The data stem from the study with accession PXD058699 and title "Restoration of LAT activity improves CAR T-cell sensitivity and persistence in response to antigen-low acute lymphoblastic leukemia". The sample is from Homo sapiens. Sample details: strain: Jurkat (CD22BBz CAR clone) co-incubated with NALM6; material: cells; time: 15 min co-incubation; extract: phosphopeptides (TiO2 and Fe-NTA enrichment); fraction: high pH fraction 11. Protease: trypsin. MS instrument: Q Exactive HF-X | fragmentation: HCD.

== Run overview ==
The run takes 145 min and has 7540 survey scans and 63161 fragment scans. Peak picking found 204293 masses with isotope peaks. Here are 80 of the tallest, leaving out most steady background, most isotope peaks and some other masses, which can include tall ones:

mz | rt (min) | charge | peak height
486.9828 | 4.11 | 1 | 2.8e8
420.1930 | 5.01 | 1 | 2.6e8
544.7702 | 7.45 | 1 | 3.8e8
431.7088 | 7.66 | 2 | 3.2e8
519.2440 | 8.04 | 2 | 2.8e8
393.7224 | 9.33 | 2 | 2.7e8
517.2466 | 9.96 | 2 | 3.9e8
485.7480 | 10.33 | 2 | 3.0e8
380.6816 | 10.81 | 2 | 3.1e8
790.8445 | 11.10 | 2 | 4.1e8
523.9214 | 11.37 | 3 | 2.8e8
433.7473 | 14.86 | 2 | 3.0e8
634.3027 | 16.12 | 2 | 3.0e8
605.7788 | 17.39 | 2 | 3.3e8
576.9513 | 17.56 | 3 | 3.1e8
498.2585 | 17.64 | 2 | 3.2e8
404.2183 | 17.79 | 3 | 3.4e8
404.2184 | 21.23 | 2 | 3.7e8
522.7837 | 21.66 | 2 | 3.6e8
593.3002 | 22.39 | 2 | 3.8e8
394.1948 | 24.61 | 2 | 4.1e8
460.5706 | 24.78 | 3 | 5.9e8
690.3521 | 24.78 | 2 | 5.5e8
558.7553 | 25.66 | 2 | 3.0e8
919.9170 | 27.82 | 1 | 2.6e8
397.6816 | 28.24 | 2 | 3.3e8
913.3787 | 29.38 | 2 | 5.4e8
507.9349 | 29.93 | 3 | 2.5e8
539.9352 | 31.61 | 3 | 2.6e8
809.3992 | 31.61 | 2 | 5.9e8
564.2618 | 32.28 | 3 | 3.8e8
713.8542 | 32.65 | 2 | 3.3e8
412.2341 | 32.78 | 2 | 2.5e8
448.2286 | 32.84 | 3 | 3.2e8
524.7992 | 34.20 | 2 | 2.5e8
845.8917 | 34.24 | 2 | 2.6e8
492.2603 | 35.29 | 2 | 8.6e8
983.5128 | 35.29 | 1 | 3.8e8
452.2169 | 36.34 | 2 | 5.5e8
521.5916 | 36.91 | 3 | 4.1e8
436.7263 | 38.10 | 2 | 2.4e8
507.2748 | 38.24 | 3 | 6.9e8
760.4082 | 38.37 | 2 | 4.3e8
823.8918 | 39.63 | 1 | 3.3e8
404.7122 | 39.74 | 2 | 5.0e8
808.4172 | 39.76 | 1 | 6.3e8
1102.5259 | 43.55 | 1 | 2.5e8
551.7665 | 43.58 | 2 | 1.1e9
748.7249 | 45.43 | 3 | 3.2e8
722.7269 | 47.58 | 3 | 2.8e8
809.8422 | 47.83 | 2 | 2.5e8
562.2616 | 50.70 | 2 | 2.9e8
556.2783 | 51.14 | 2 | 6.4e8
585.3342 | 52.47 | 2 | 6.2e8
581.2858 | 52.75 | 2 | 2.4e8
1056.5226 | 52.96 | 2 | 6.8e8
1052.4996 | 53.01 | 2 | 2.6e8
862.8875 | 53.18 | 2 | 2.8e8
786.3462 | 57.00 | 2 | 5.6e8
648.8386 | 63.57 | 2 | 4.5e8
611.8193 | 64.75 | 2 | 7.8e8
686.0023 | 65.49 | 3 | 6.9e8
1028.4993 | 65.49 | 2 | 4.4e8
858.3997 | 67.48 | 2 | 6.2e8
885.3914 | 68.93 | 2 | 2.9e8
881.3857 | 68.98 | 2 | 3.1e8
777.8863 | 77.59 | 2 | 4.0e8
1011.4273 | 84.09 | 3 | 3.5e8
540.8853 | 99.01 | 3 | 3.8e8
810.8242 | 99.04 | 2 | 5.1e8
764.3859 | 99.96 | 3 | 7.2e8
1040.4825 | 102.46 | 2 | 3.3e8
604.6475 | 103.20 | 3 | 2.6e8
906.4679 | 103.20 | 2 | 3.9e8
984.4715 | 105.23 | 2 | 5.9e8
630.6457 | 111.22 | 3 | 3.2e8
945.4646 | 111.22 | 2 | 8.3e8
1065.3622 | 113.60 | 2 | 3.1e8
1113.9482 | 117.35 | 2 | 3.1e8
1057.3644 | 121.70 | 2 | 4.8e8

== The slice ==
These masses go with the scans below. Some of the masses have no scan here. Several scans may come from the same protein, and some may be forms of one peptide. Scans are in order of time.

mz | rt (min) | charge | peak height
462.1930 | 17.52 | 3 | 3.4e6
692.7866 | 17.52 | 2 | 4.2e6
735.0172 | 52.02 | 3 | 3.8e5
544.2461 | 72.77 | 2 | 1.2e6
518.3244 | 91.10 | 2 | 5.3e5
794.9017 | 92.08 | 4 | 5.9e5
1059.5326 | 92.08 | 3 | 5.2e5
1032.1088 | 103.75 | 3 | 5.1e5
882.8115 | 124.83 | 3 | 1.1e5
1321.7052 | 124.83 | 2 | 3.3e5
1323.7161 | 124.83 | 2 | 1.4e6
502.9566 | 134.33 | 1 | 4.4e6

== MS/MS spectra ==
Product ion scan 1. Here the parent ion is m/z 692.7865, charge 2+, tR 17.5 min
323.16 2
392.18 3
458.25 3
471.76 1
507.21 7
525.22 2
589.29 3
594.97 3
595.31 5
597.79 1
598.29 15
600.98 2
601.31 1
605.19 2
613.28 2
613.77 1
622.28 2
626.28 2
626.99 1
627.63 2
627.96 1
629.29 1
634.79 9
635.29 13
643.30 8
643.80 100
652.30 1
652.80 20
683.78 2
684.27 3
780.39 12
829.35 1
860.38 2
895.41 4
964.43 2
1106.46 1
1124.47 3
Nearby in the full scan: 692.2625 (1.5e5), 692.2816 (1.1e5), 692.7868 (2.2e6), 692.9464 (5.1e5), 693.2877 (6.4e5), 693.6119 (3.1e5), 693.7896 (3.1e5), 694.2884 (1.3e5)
Peaks accounted for: 323.16 b2; 392.18 b3-H3PO4; 458.25 y4; 507.21 b4-H3PO4; 525.22 b10-H3PO4++; 595.31 y5; 605.19 b4; 643.80 precursor-H3PO4++; 683.78 precursor-H2O++; 684.27 precursor-NH3++; 780.39 y8; 829.35 b8-H3PO4; 895.41 y9; 964.43 y10-H3PO4; 1106.46 b11-H3PO4; 1124.47 y11-H3PO4
Matches:
1. R[Label:13C(6)]C[Carbamidomethyl]S[Phospho]DGGAHGYGR[Label:13C(6)]	0.99

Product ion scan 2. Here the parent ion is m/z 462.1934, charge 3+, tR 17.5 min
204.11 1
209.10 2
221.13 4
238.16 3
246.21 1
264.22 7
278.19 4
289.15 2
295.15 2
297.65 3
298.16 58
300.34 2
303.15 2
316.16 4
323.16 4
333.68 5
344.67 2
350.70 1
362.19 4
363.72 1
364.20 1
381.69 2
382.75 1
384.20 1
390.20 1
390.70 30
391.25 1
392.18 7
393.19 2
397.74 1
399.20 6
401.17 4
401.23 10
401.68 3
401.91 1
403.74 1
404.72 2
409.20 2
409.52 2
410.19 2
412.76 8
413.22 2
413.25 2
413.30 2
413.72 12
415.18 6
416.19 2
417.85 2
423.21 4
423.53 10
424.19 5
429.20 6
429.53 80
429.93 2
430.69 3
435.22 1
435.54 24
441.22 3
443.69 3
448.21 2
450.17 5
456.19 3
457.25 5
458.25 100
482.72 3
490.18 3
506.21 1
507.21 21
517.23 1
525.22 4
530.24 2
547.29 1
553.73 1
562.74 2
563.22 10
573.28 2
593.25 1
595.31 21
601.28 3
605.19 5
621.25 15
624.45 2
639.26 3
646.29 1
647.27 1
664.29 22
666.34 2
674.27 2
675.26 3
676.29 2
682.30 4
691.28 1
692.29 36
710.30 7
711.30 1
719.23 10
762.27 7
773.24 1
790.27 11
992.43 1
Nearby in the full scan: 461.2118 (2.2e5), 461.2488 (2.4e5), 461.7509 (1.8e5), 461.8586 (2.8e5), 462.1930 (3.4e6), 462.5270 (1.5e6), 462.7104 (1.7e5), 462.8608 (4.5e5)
The same neutral mass as scan 1, in a different charge state and at about the same time. Shared peaks include scan 1's b2, b4, y4 and y5.
Peaks accounted for: 209.10 int(AH); 221.13 y2-NH3; 238.16 y2; 298.16 y5++; 323.16 b2; 333.68 y6++; 362.19 y7++; 384.20 y3-NH3; 390.70 y8++; 392.18 b3-H3PO4; 401.23 y3; 415.18 b8-H3PO4++; 429.53 precursor-H3PO4+++; 441.22 y4-NH3; 443.69 b9-H3PO4++; 448.21 y9++; 456.19 precursor-H2O+++; 458.25 y4; 482.72 y10-H3PO4++; 507.21 b4-H3PO4; 525.22 b10-H3PO4++; 553.73 b11-H3PO4++; 562.74 y11-H3PO4++; 595.31 y5; 605.19 b4; 621.25 b6-H3PO4; 666.34 y6; 692.29 b7-H3PO4; 719.23 b6; 762.27 a7; 773.24 b7-NH3; 790.27 b7
Matches:
1. R[Label:13C(6)]C[Carbamidomethyl]S[Phospho]DGGAHGYGR[Label:13C(6)]	0.99

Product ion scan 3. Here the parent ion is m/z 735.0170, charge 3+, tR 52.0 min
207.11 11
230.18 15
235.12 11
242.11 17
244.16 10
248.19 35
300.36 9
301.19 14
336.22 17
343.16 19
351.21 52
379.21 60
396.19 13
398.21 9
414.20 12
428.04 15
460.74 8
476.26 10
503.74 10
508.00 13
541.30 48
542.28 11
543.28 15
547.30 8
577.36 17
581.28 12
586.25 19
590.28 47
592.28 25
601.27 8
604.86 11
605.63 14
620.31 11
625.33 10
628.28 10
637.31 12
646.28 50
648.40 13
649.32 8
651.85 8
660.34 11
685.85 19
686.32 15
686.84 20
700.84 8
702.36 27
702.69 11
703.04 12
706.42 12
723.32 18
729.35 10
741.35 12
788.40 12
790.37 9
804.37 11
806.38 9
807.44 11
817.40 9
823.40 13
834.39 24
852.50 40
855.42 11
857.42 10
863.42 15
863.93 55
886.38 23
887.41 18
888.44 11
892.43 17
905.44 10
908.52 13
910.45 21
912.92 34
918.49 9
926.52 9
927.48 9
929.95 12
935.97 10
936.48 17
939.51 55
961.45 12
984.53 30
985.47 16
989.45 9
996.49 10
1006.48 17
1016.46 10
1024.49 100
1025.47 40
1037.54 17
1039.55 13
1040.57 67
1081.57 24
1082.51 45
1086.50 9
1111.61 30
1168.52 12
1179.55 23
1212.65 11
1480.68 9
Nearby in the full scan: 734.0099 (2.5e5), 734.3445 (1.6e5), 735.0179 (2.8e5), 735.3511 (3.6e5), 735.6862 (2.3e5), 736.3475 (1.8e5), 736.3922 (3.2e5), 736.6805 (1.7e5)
Peaks accounted for: 230.18 y2-H2O; 248.19 y2; 351.21 a4; 379.21 b4; 396.19 int(SNPP); 476.26 b5; 503.74 b10-H2O++; 541.30 y10-H3PO4++; 581.28 y10-H2O++; 586.25 y5; 590.28 y10++; 625.33 y6-H3PO4; 646.28 int(PPSYSN); 660.34 b7; 702.36 precursor-H3PO4+++; 723.32 y6; 729.35 precursor-NH3+++; 788.40 y7-H3PO4; 823.40 b8; 863.93 y16-H3PO4++; 886.38 y7; 892.43 b9-H2O; 910.45 b9; 912.92 y16++; 984.53 y9-H3PO4; 996.49 a10; 1006.48 b10-H2O; 1024.49 b10; 1081.57 y10-H3PO4; 1082.51 y9; 1179.55 y10
Matches:
1. GLAHPPSYSNPPVYHGNS[Phospho]PK[Label:2H(4)]	0.99

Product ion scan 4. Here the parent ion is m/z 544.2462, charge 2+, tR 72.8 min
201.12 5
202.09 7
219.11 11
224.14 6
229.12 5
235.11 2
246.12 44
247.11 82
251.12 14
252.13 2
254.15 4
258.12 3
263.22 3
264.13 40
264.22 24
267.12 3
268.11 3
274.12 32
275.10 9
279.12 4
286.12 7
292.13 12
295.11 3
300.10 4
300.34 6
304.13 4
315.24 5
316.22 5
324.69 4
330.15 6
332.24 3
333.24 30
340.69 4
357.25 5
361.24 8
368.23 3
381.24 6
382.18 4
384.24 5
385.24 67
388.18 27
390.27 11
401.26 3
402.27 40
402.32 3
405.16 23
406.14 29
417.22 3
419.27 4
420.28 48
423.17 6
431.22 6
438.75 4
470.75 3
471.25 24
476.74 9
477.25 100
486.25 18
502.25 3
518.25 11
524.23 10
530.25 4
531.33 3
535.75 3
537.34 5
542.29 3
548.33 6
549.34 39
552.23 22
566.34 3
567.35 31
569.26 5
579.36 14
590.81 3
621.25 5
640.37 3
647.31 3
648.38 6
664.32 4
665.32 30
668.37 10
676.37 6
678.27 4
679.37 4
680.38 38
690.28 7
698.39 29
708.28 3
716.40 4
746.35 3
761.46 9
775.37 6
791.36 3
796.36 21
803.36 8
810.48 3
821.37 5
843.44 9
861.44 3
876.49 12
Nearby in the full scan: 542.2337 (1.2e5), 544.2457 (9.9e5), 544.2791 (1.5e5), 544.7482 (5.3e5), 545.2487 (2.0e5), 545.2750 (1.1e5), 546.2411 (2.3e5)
Peaks accounted for: 264.13 a2; 264.22 y2; 274.12 b2-H2O; 275.10 b2-NH3; 292.13 b2; 333.24 y3-H3PO4; 405.16 b3-H2O; 406.14 b3-NH3; 420.28 y4-H3PO4; 423.17 b3; 431.22 y3; 518.25 y4; 552.23 b4-H2O; 567.35 y5-H3PO4; 647.31 y5-H2O; 665.32 y5; 698.39 y6-H3PO4; 796.36 y6; 861.44 y7-H3PO4
Matches:
1. QYMFSS[Phospho]LK[Label:2H(4)]	0.98

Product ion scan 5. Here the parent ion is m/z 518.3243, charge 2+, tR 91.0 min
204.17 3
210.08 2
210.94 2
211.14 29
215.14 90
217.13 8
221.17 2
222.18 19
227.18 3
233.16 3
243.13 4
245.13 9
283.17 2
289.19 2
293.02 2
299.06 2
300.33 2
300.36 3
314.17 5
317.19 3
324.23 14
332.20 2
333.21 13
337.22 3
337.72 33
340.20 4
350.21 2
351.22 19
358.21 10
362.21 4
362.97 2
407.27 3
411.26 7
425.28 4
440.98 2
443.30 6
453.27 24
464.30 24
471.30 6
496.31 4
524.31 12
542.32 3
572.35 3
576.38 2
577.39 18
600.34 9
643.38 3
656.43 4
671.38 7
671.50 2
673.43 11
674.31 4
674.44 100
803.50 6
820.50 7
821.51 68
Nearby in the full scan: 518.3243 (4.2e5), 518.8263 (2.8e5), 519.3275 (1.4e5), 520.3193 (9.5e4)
Peaks accounted for: 204.17 y2-H2O; 211.14 int(PL); 215.14 b2; 217.13 int(FP-CO); 222.18 y2; 227.18 int(LI); 243.13 int(IE); 245.13 int(FP); 314.17 int(IEA); 324.23 int(PLI); 333.21 y3-H2O; 337.72 y6++; 351.22 y3; 358.21 int(LFP); 362.21 b3; 411.26 y7++; 453.27 int(PLIE); 464.30 y4; 471.30 int(LFPL); 524.31 int(PLIEA); 572.35 b5; 577.39 y5; 656.43 y6-H2O; 674.44 y6; 803.50 y7-H2O; 821.51 y7
Matches:
1. TLFPLIEAK[Label:2H(4)]	0.99

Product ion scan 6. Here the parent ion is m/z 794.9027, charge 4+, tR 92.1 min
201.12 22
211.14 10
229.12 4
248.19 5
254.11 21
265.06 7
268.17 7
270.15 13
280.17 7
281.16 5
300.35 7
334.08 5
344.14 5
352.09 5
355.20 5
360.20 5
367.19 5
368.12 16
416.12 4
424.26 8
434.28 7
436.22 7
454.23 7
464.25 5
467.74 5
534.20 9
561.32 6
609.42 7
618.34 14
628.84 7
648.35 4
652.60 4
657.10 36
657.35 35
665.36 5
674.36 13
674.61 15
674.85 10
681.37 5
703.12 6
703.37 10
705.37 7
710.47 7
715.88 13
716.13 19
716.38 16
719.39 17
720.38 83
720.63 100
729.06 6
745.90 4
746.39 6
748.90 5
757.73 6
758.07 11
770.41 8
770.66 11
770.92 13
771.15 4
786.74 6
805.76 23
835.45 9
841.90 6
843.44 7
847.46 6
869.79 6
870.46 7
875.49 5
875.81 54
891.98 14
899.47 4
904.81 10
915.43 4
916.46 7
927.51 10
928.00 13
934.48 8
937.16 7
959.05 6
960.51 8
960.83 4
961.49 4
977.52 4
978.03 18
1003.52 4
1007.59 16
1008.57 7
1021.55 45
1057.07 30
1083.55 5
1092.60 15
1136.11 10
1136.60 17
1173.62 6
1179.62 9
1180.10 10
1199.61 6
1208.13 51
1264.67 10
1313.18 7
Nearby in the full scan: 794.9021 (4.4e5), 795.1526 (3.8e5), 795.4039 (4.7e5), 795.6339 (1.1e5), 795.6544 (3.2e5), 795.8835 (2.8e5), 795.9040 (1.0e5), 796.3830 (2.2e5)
Peaks accounted for: 201.12 b2; 211.14 int(PL); 265.06 int(S[Phospho]P); 268.17 y2; 270.15 b3-H3PO4; 281.16 y5++; 334.08 int(S[Phospho]PS-H2O); 352.09 int(S[Phospho]PS); 355.20 int(SPLG); 360.20 y7++; 367.19 b4-H3PO4; 368.12 b3; 424.26 y4; 454.23 b5-H3PO4; 467.74 y9++; 534.20 b5-H2O; 561.32 y5; 618.34 y6; 681.37 y19+++; 703.12 y28++++; 703.37 y28++++ isotope; 719.39 y7; 757.73 y22+++; 770.41 precursor-H3PO4++++; 770.66 precursor-H3PO4++++ isotope; 770.92 y14++; 786.74 y23+++; 805.76 y24+++; 835.45 y15++; 843.44 y25+++; 847.46 y8; 875.81 y26+++; 891.98 y16++; 899.47 b19-H3PO4++; 904.81 y27+++; 916.46 y9-H2O; 927.51 y17++; 928.00 y17++ isotope; 934.48 y9; 937.16 y28+++; 978.03 y18++; 1021.55 y19++; 1057.07 y20++; 1092.60 y21++; 1136.11 y22++; 1179.62 y23++; 1199.61 y24-NH3++; 1208.13 y24++; 1264.67 y25++; 1313.18 y26++
Matches:
1. SLS[Phospho]PSPLGSSAASTALER[Label:13C(6)]PSFLSQTGHGVSR[Label:13C(6)]	0.95

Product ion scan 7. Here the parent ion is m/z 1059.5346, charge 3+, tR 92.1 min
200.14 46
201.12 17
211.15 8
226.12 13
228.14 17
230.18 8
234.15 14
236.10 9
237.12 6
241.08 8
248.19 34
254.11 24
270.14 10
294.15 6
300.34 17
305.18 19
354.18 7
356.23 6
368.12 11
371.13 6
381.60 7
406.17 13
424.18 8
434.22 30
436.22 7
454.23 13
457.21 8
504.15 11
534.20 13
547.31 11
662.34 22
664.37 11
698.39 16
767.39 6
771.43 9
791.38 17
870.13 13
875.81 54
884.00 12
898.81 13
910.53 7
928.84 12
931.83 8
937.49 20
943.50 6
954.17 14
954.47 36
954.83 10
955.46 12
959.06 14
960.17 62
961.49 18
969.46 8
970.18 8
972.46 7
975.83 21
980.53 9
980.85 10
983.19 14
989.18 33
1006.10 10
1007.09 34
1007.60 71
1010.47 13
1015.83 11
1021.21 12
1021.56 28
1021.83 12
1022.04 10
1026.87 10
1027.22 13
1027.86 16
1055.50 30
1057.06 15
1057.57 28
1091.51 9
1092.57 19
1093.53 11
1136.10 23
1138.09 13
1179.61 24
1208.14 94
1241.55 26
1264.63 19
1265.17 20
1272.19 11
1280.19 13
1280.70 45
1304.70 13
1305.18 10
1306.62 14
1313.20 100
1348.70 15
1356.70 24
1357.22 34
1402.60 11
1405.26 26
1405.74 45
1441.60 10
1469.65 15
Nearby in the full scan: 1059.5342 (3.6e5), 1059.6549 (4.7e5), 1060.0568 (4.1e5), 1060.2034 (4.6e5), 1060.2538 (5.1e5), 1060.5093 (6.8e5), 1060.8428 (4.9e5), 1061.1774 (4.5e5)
Same neutral mass as scan 6, in a different charge state and at about the same time. Shared peaks include scan 6's b3, y19++, y20++, y21++, y22++, y23++, y24++ and y26++.
Peaks accounted for: 201.12 b2; 270.14 b3-H3PO4; 368.12 b3; 454.23 b5-H3PO4; 534.20 b5-H2O; 664.37 b7-H3PO4; 1021.56 y19++; 1026.87 precursor-H3PO4+++; 1057.06 y20++; 1092.57 y21++; 1136.10 y22++; 1179.61 y23++; 1208.14 y24++; 1264.63 y12-NH3; 1304.70 y26-NH3++; 1313.20 y26++; 1356.70 y27++
Matches:
1. SLS[Phospho]PSPLGSSAASTALER[Label:13C(6)]PSFLSQTGHGVSR[Label:13C(6)]	0.80
2. S[Phospho]LSPSPLGSSAASTALER[Label:13C(6)]PSFLSQTGHGVSR[Label:13C(6)]	0.05
These differ only in where the modification sits.

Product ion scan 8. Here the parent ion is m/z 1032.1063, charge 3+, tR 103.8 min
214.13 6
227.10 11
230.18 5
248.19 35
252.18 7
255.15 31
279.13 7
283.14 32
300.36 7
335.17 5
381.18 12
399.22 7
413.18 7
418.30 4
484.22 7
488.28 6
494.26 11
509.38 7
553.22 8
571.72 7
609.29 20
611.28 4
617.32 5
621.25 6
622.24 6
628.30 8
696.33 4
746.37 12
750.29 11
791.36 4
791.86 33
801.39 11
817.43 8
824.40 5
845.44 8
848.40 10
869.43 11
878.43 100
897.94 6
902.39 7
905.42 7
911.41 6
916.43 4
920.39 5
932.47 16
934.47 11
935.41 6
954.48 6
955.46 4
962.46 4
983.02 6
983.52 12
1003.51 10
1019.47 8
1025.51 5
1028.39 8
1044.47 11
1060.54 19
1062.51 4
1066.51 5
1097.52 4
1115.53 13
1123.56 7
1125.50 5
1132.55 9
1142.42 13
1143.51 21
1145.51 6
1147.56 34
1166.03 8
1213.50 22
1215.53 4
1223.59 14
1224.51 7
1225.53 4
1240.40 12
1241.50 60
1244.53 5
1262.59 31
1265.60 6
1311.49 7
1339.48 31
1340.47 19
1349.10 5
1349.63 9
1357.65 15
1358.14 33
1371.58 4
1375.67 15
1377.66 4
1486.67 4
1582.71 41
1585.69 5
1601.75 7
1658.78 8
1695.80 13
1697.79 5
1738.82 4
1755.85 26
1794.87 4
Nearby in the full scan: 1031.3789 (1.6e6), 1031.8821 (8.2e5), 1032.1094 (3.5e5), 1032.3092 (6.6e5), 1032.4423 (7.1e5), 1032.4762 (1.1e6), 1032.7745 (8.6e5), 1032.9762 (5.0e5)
Peaks accounted for: 214.13 b2; 227.10 int(PE); 381.18 int(PGPE); 488.28 y4; 494.26 int(PGPEL); 553.22 b5; 571.72 b10-H3PO4++; 609.29 int(PGPELD); 617.32 y5; 621.25 b11-H3PO4++; 622.24 b6-H3PO4; 746.37 y6; 750.29 b7-H3PO4; 801.39 y15++; 845.44 y7; 869.43 y17-H2O++; 878.43 y17++; 932.47 y8; 1003.51 y9; 1028.39 b9-H3PO4; 1060.54 y10; 1115.53 y21-NH3++; 1142.42 b10-H3PO4; 1147.56 y11; 1240.40 b10; 1241.50 b11-H3PO4; 1262.59 y12; 1339.48 b11; 1349.10 y25-NH3++; 1357.65 y13-H2O; 1375.67 y13; 1601.75 y15; 1658.78 y16; 1738.82 y17-NH3; 1755.85 y17
Matches:
1. RGS[Phospho]TAS[Phospho]QYDNVPGPELDSGASVEEALER	0.70
2. RGST[Phospho]AS[Phospho]QYDNVPGPELDSGASVEEALER	0.20
These differ only in where the modification sits.

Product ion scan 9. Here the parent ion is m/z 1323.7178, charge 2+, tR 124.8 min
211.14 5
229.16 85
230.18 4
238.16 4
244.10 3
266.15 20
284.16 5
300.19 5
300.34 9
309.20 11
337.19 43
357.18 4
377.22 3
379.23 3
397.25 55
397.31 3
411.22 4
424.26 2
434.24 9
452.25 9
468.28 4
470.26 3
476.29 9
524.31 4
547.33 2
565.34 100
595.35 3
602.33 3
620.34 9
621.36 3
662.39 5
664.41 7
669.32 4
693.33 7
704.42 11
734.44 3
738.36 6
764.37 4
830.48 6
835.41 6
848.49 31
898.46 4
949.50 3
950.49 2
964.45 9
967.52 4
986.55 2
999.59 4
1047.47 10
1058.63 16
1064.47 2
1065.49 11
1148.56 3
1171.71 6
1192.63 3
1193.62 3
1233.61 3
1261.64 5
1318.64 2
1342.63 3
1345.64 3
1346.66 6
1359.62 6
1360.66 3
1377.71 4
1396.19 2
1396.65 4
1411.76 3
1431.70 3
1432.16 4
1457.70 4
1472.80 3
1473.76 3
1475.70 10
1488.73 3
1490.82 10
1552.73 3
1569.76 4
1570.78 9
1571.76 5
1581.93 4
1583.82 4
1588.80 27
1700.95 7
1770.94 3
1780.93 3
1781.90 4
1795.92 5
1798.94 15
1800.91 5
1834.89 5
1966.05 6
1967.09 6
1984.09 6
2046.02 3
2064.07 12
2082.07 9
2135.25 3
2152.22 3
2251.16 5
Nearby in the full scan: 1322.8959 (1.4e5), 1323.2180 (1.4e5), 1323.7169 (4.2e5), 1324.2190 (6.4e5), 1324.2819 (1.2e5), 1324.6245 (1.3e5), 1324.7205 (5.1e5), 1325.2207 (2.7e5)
Peaks accounted for: 211.14 y2-H2O; 229.16 y2; 230.18 b2; 266.15 int(PAP); 284.16 int(PSV); 300.19 y3; 337.19 int(PAPA); 379.23 y4-H2O; 397.25 y4; 411.22 int(PALE); 452.25 int(PSVPA); 468.28 y5; 524.31 int(PALEL); 565.34 y6; 595.35 b6-H3PO4; 621.36 int(PALELP); 664.41 y7; 693.33 b6; 738.36 b14++; 764.37 b7; 830.48 y9-H2O; 835.41 b8; 848.49 y9; 964.45 b9; 967.52 b10-H3PO4; 1047.47 b10-H2O; 1058.63 y11; 1065.49 b10; 1171.71 y12; 1346.66 b13; 1457.70 b14-H2O; 1475.70 b14; 1490.82 b15-H3PO4; 1570.78 b15-H2O; 1571.76 b15-NH3; 1581.93 y16; 1588.80 b15; 1700.95 b17-H3PO4; 1770.94 a17; 1780.93 b17-H2O; 1781.90 b17-NH3; 1798.94 b17; 1984.09 b20-H3PO4; 2064.07 b20-H2O; 2082.07 b20; 2152.22 b22-H3PO4
Matches:
1. K[Label:2H(4)]PS[Phospho]PAQAAETPALELPLPSVPAPAPL	0.99

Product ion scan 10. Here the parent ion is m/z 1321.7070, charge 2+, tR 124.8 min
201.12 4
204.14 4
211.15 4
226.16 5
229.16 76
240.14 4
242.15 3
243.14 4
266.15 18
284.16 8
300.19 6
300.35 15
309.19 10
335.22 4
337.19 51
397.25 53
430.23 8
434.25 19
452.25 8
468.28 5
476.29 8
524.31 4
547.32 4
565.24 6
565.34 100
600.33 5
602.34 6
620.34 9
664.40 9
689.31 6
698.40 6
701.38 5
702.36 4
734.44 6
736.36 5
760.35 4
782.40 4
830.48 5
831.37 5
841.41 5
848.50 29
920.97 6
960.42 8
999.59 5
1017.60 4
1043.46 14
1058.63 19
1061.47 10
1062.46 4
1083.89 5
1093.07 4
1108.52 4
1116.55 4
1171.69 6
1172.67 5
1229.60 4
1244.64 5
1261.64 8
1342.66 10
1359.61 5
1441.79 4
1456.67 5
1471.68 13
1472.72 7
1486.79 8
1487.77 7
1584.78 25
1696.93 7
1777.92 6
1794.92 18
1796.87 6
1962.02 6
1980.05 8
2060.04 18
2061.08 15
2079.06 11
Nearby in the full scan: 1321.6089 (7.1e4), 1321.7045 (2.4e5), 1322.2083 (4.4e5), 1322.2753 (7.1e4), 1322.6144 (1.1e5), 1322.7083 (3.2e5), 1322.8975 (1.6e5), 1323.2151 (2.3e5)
Compared with scan 9, this peptide measures about 4.02 Da lighter. Shared peaks include scan 9's y2, y3, y4, y5, y6, y7, y9 and y11. Moved by the same mass: scan 9's b2 to 226.16, b6 to 689.31, b7 to 760.35, b9 to 960.42, b10 to 1061.47.
Peaks accounted for: 211.15 y2-H2O; 226.16 b2; 229.16 y2; 243.14 int(LE); 266.15 int(PAP); 284.16 int(PSV); 300.19 y3; 337.19 int(PAPA); 397.25 y4; 452.25 int(PSVPA); 468.28 y5; 524.31 int(PALEL); 565.34 y6; 664.40 y7; 689.31 b6; 736.36 b14++; 760.35 b7; 830.48 y9-H2O; 831.37 b8; 841.41 b16++; 848.50 y9; 960.42 b9; 1043.46 b10-H2O; 1058.63 y11; 1061.47 b10; 1244.64 b13-H3PO4; 1342.66 b13; 1471.68 b14; 1486.79 b15-H3PO4; 1584.78 b15; 1696.93 b17-H3PO4; 1794.92 b17; 1980.05 b20-H3PO4; 2060.04 b20-H2O
Matches:
1. KPS[Phospho]PAQAAETPALELPLPSVPAPAPL	0.85

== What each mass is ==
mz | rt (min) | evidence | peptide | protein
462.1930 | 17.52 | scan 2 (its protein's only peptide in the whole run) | R[Label:13C(6)]C[Carbamidomethyl]S[Phospho]DGGAHGYGR[Label:13C(6)] | GLI3 (rests on one peptide)
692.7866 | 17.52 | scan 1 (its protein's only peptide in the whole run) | R[Label:13C(6)]C[Carbamidomethyl]S[Phospho]DGGAHGYGR[Label:13C(6)] | GLI3 (rests on one peptide)
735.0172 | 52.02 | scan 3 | GLAHPPSYSNPPVYHGNS[Phospho]PK[Label:2H(4)] | USP6NL
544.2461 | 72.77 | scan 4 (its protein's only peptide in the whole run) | QYMFSS[Phospho]LK[Label:2H(4)] | XRCC5 (rests on one peptide)
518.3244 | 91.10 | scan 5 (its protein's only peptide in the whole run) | TLFPLIEAK[Label:2H(4)] | XRCC5 (rests on one peptide)
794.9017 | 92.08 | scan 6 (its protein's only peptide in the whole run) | SLS[Phospho]PSPLGSSAASTALER[Label:13C(6)]PSFLSQTGHGVSR[Label:13C(6)] | FCHO1 (rests on one peptide)
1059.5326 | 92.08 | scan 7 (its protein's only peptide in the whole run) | SLS[Phospho]PSPLGSSAASTALER[Label:13C(6)]PSFLSQTGHGVSR[Label:13C(6)] (site uncertain) | FCHO1 (rests on one peptide)
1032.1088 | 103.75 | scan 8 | RGS[Phospho]TAS[Phospho]QYDNVPGPELDSGASVEEALER (site uncertain) | USP6NL
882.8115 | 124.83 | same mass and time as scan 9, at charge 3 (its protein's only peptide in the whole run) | K[Label:2H(4)]PS[Phospho]PAQAAETPALELPLPSVPAPAPL | NELFB (rests on one peptide)
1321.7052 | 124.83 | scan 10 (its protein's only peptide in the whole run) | KPS[Phospho]PAQAAETPALELPLPSVPAPAPL | NELFB (rests on one peptide)
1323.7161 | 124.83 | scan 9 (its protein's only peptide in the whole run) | K[Label:2H(4)]PS[Phospho]PAQAAETPALELPLPSVPAPAPL | NELFB (rests on one peptide)
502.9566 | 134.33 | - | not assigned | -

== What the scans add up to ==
- Scans 3 and 8: 2 peptides of USP6 N-terminal-like protein (USP6NL, Q92738). These scans cover residues 544-571 and 625-644 of its 828 residues.
- Scans 4 and 5: 2 peptides of X-ray repair cross-complementing protein 5 (XRCC5, P13010). These scans cover residues 432-439 and 535-543 of its 732 residues.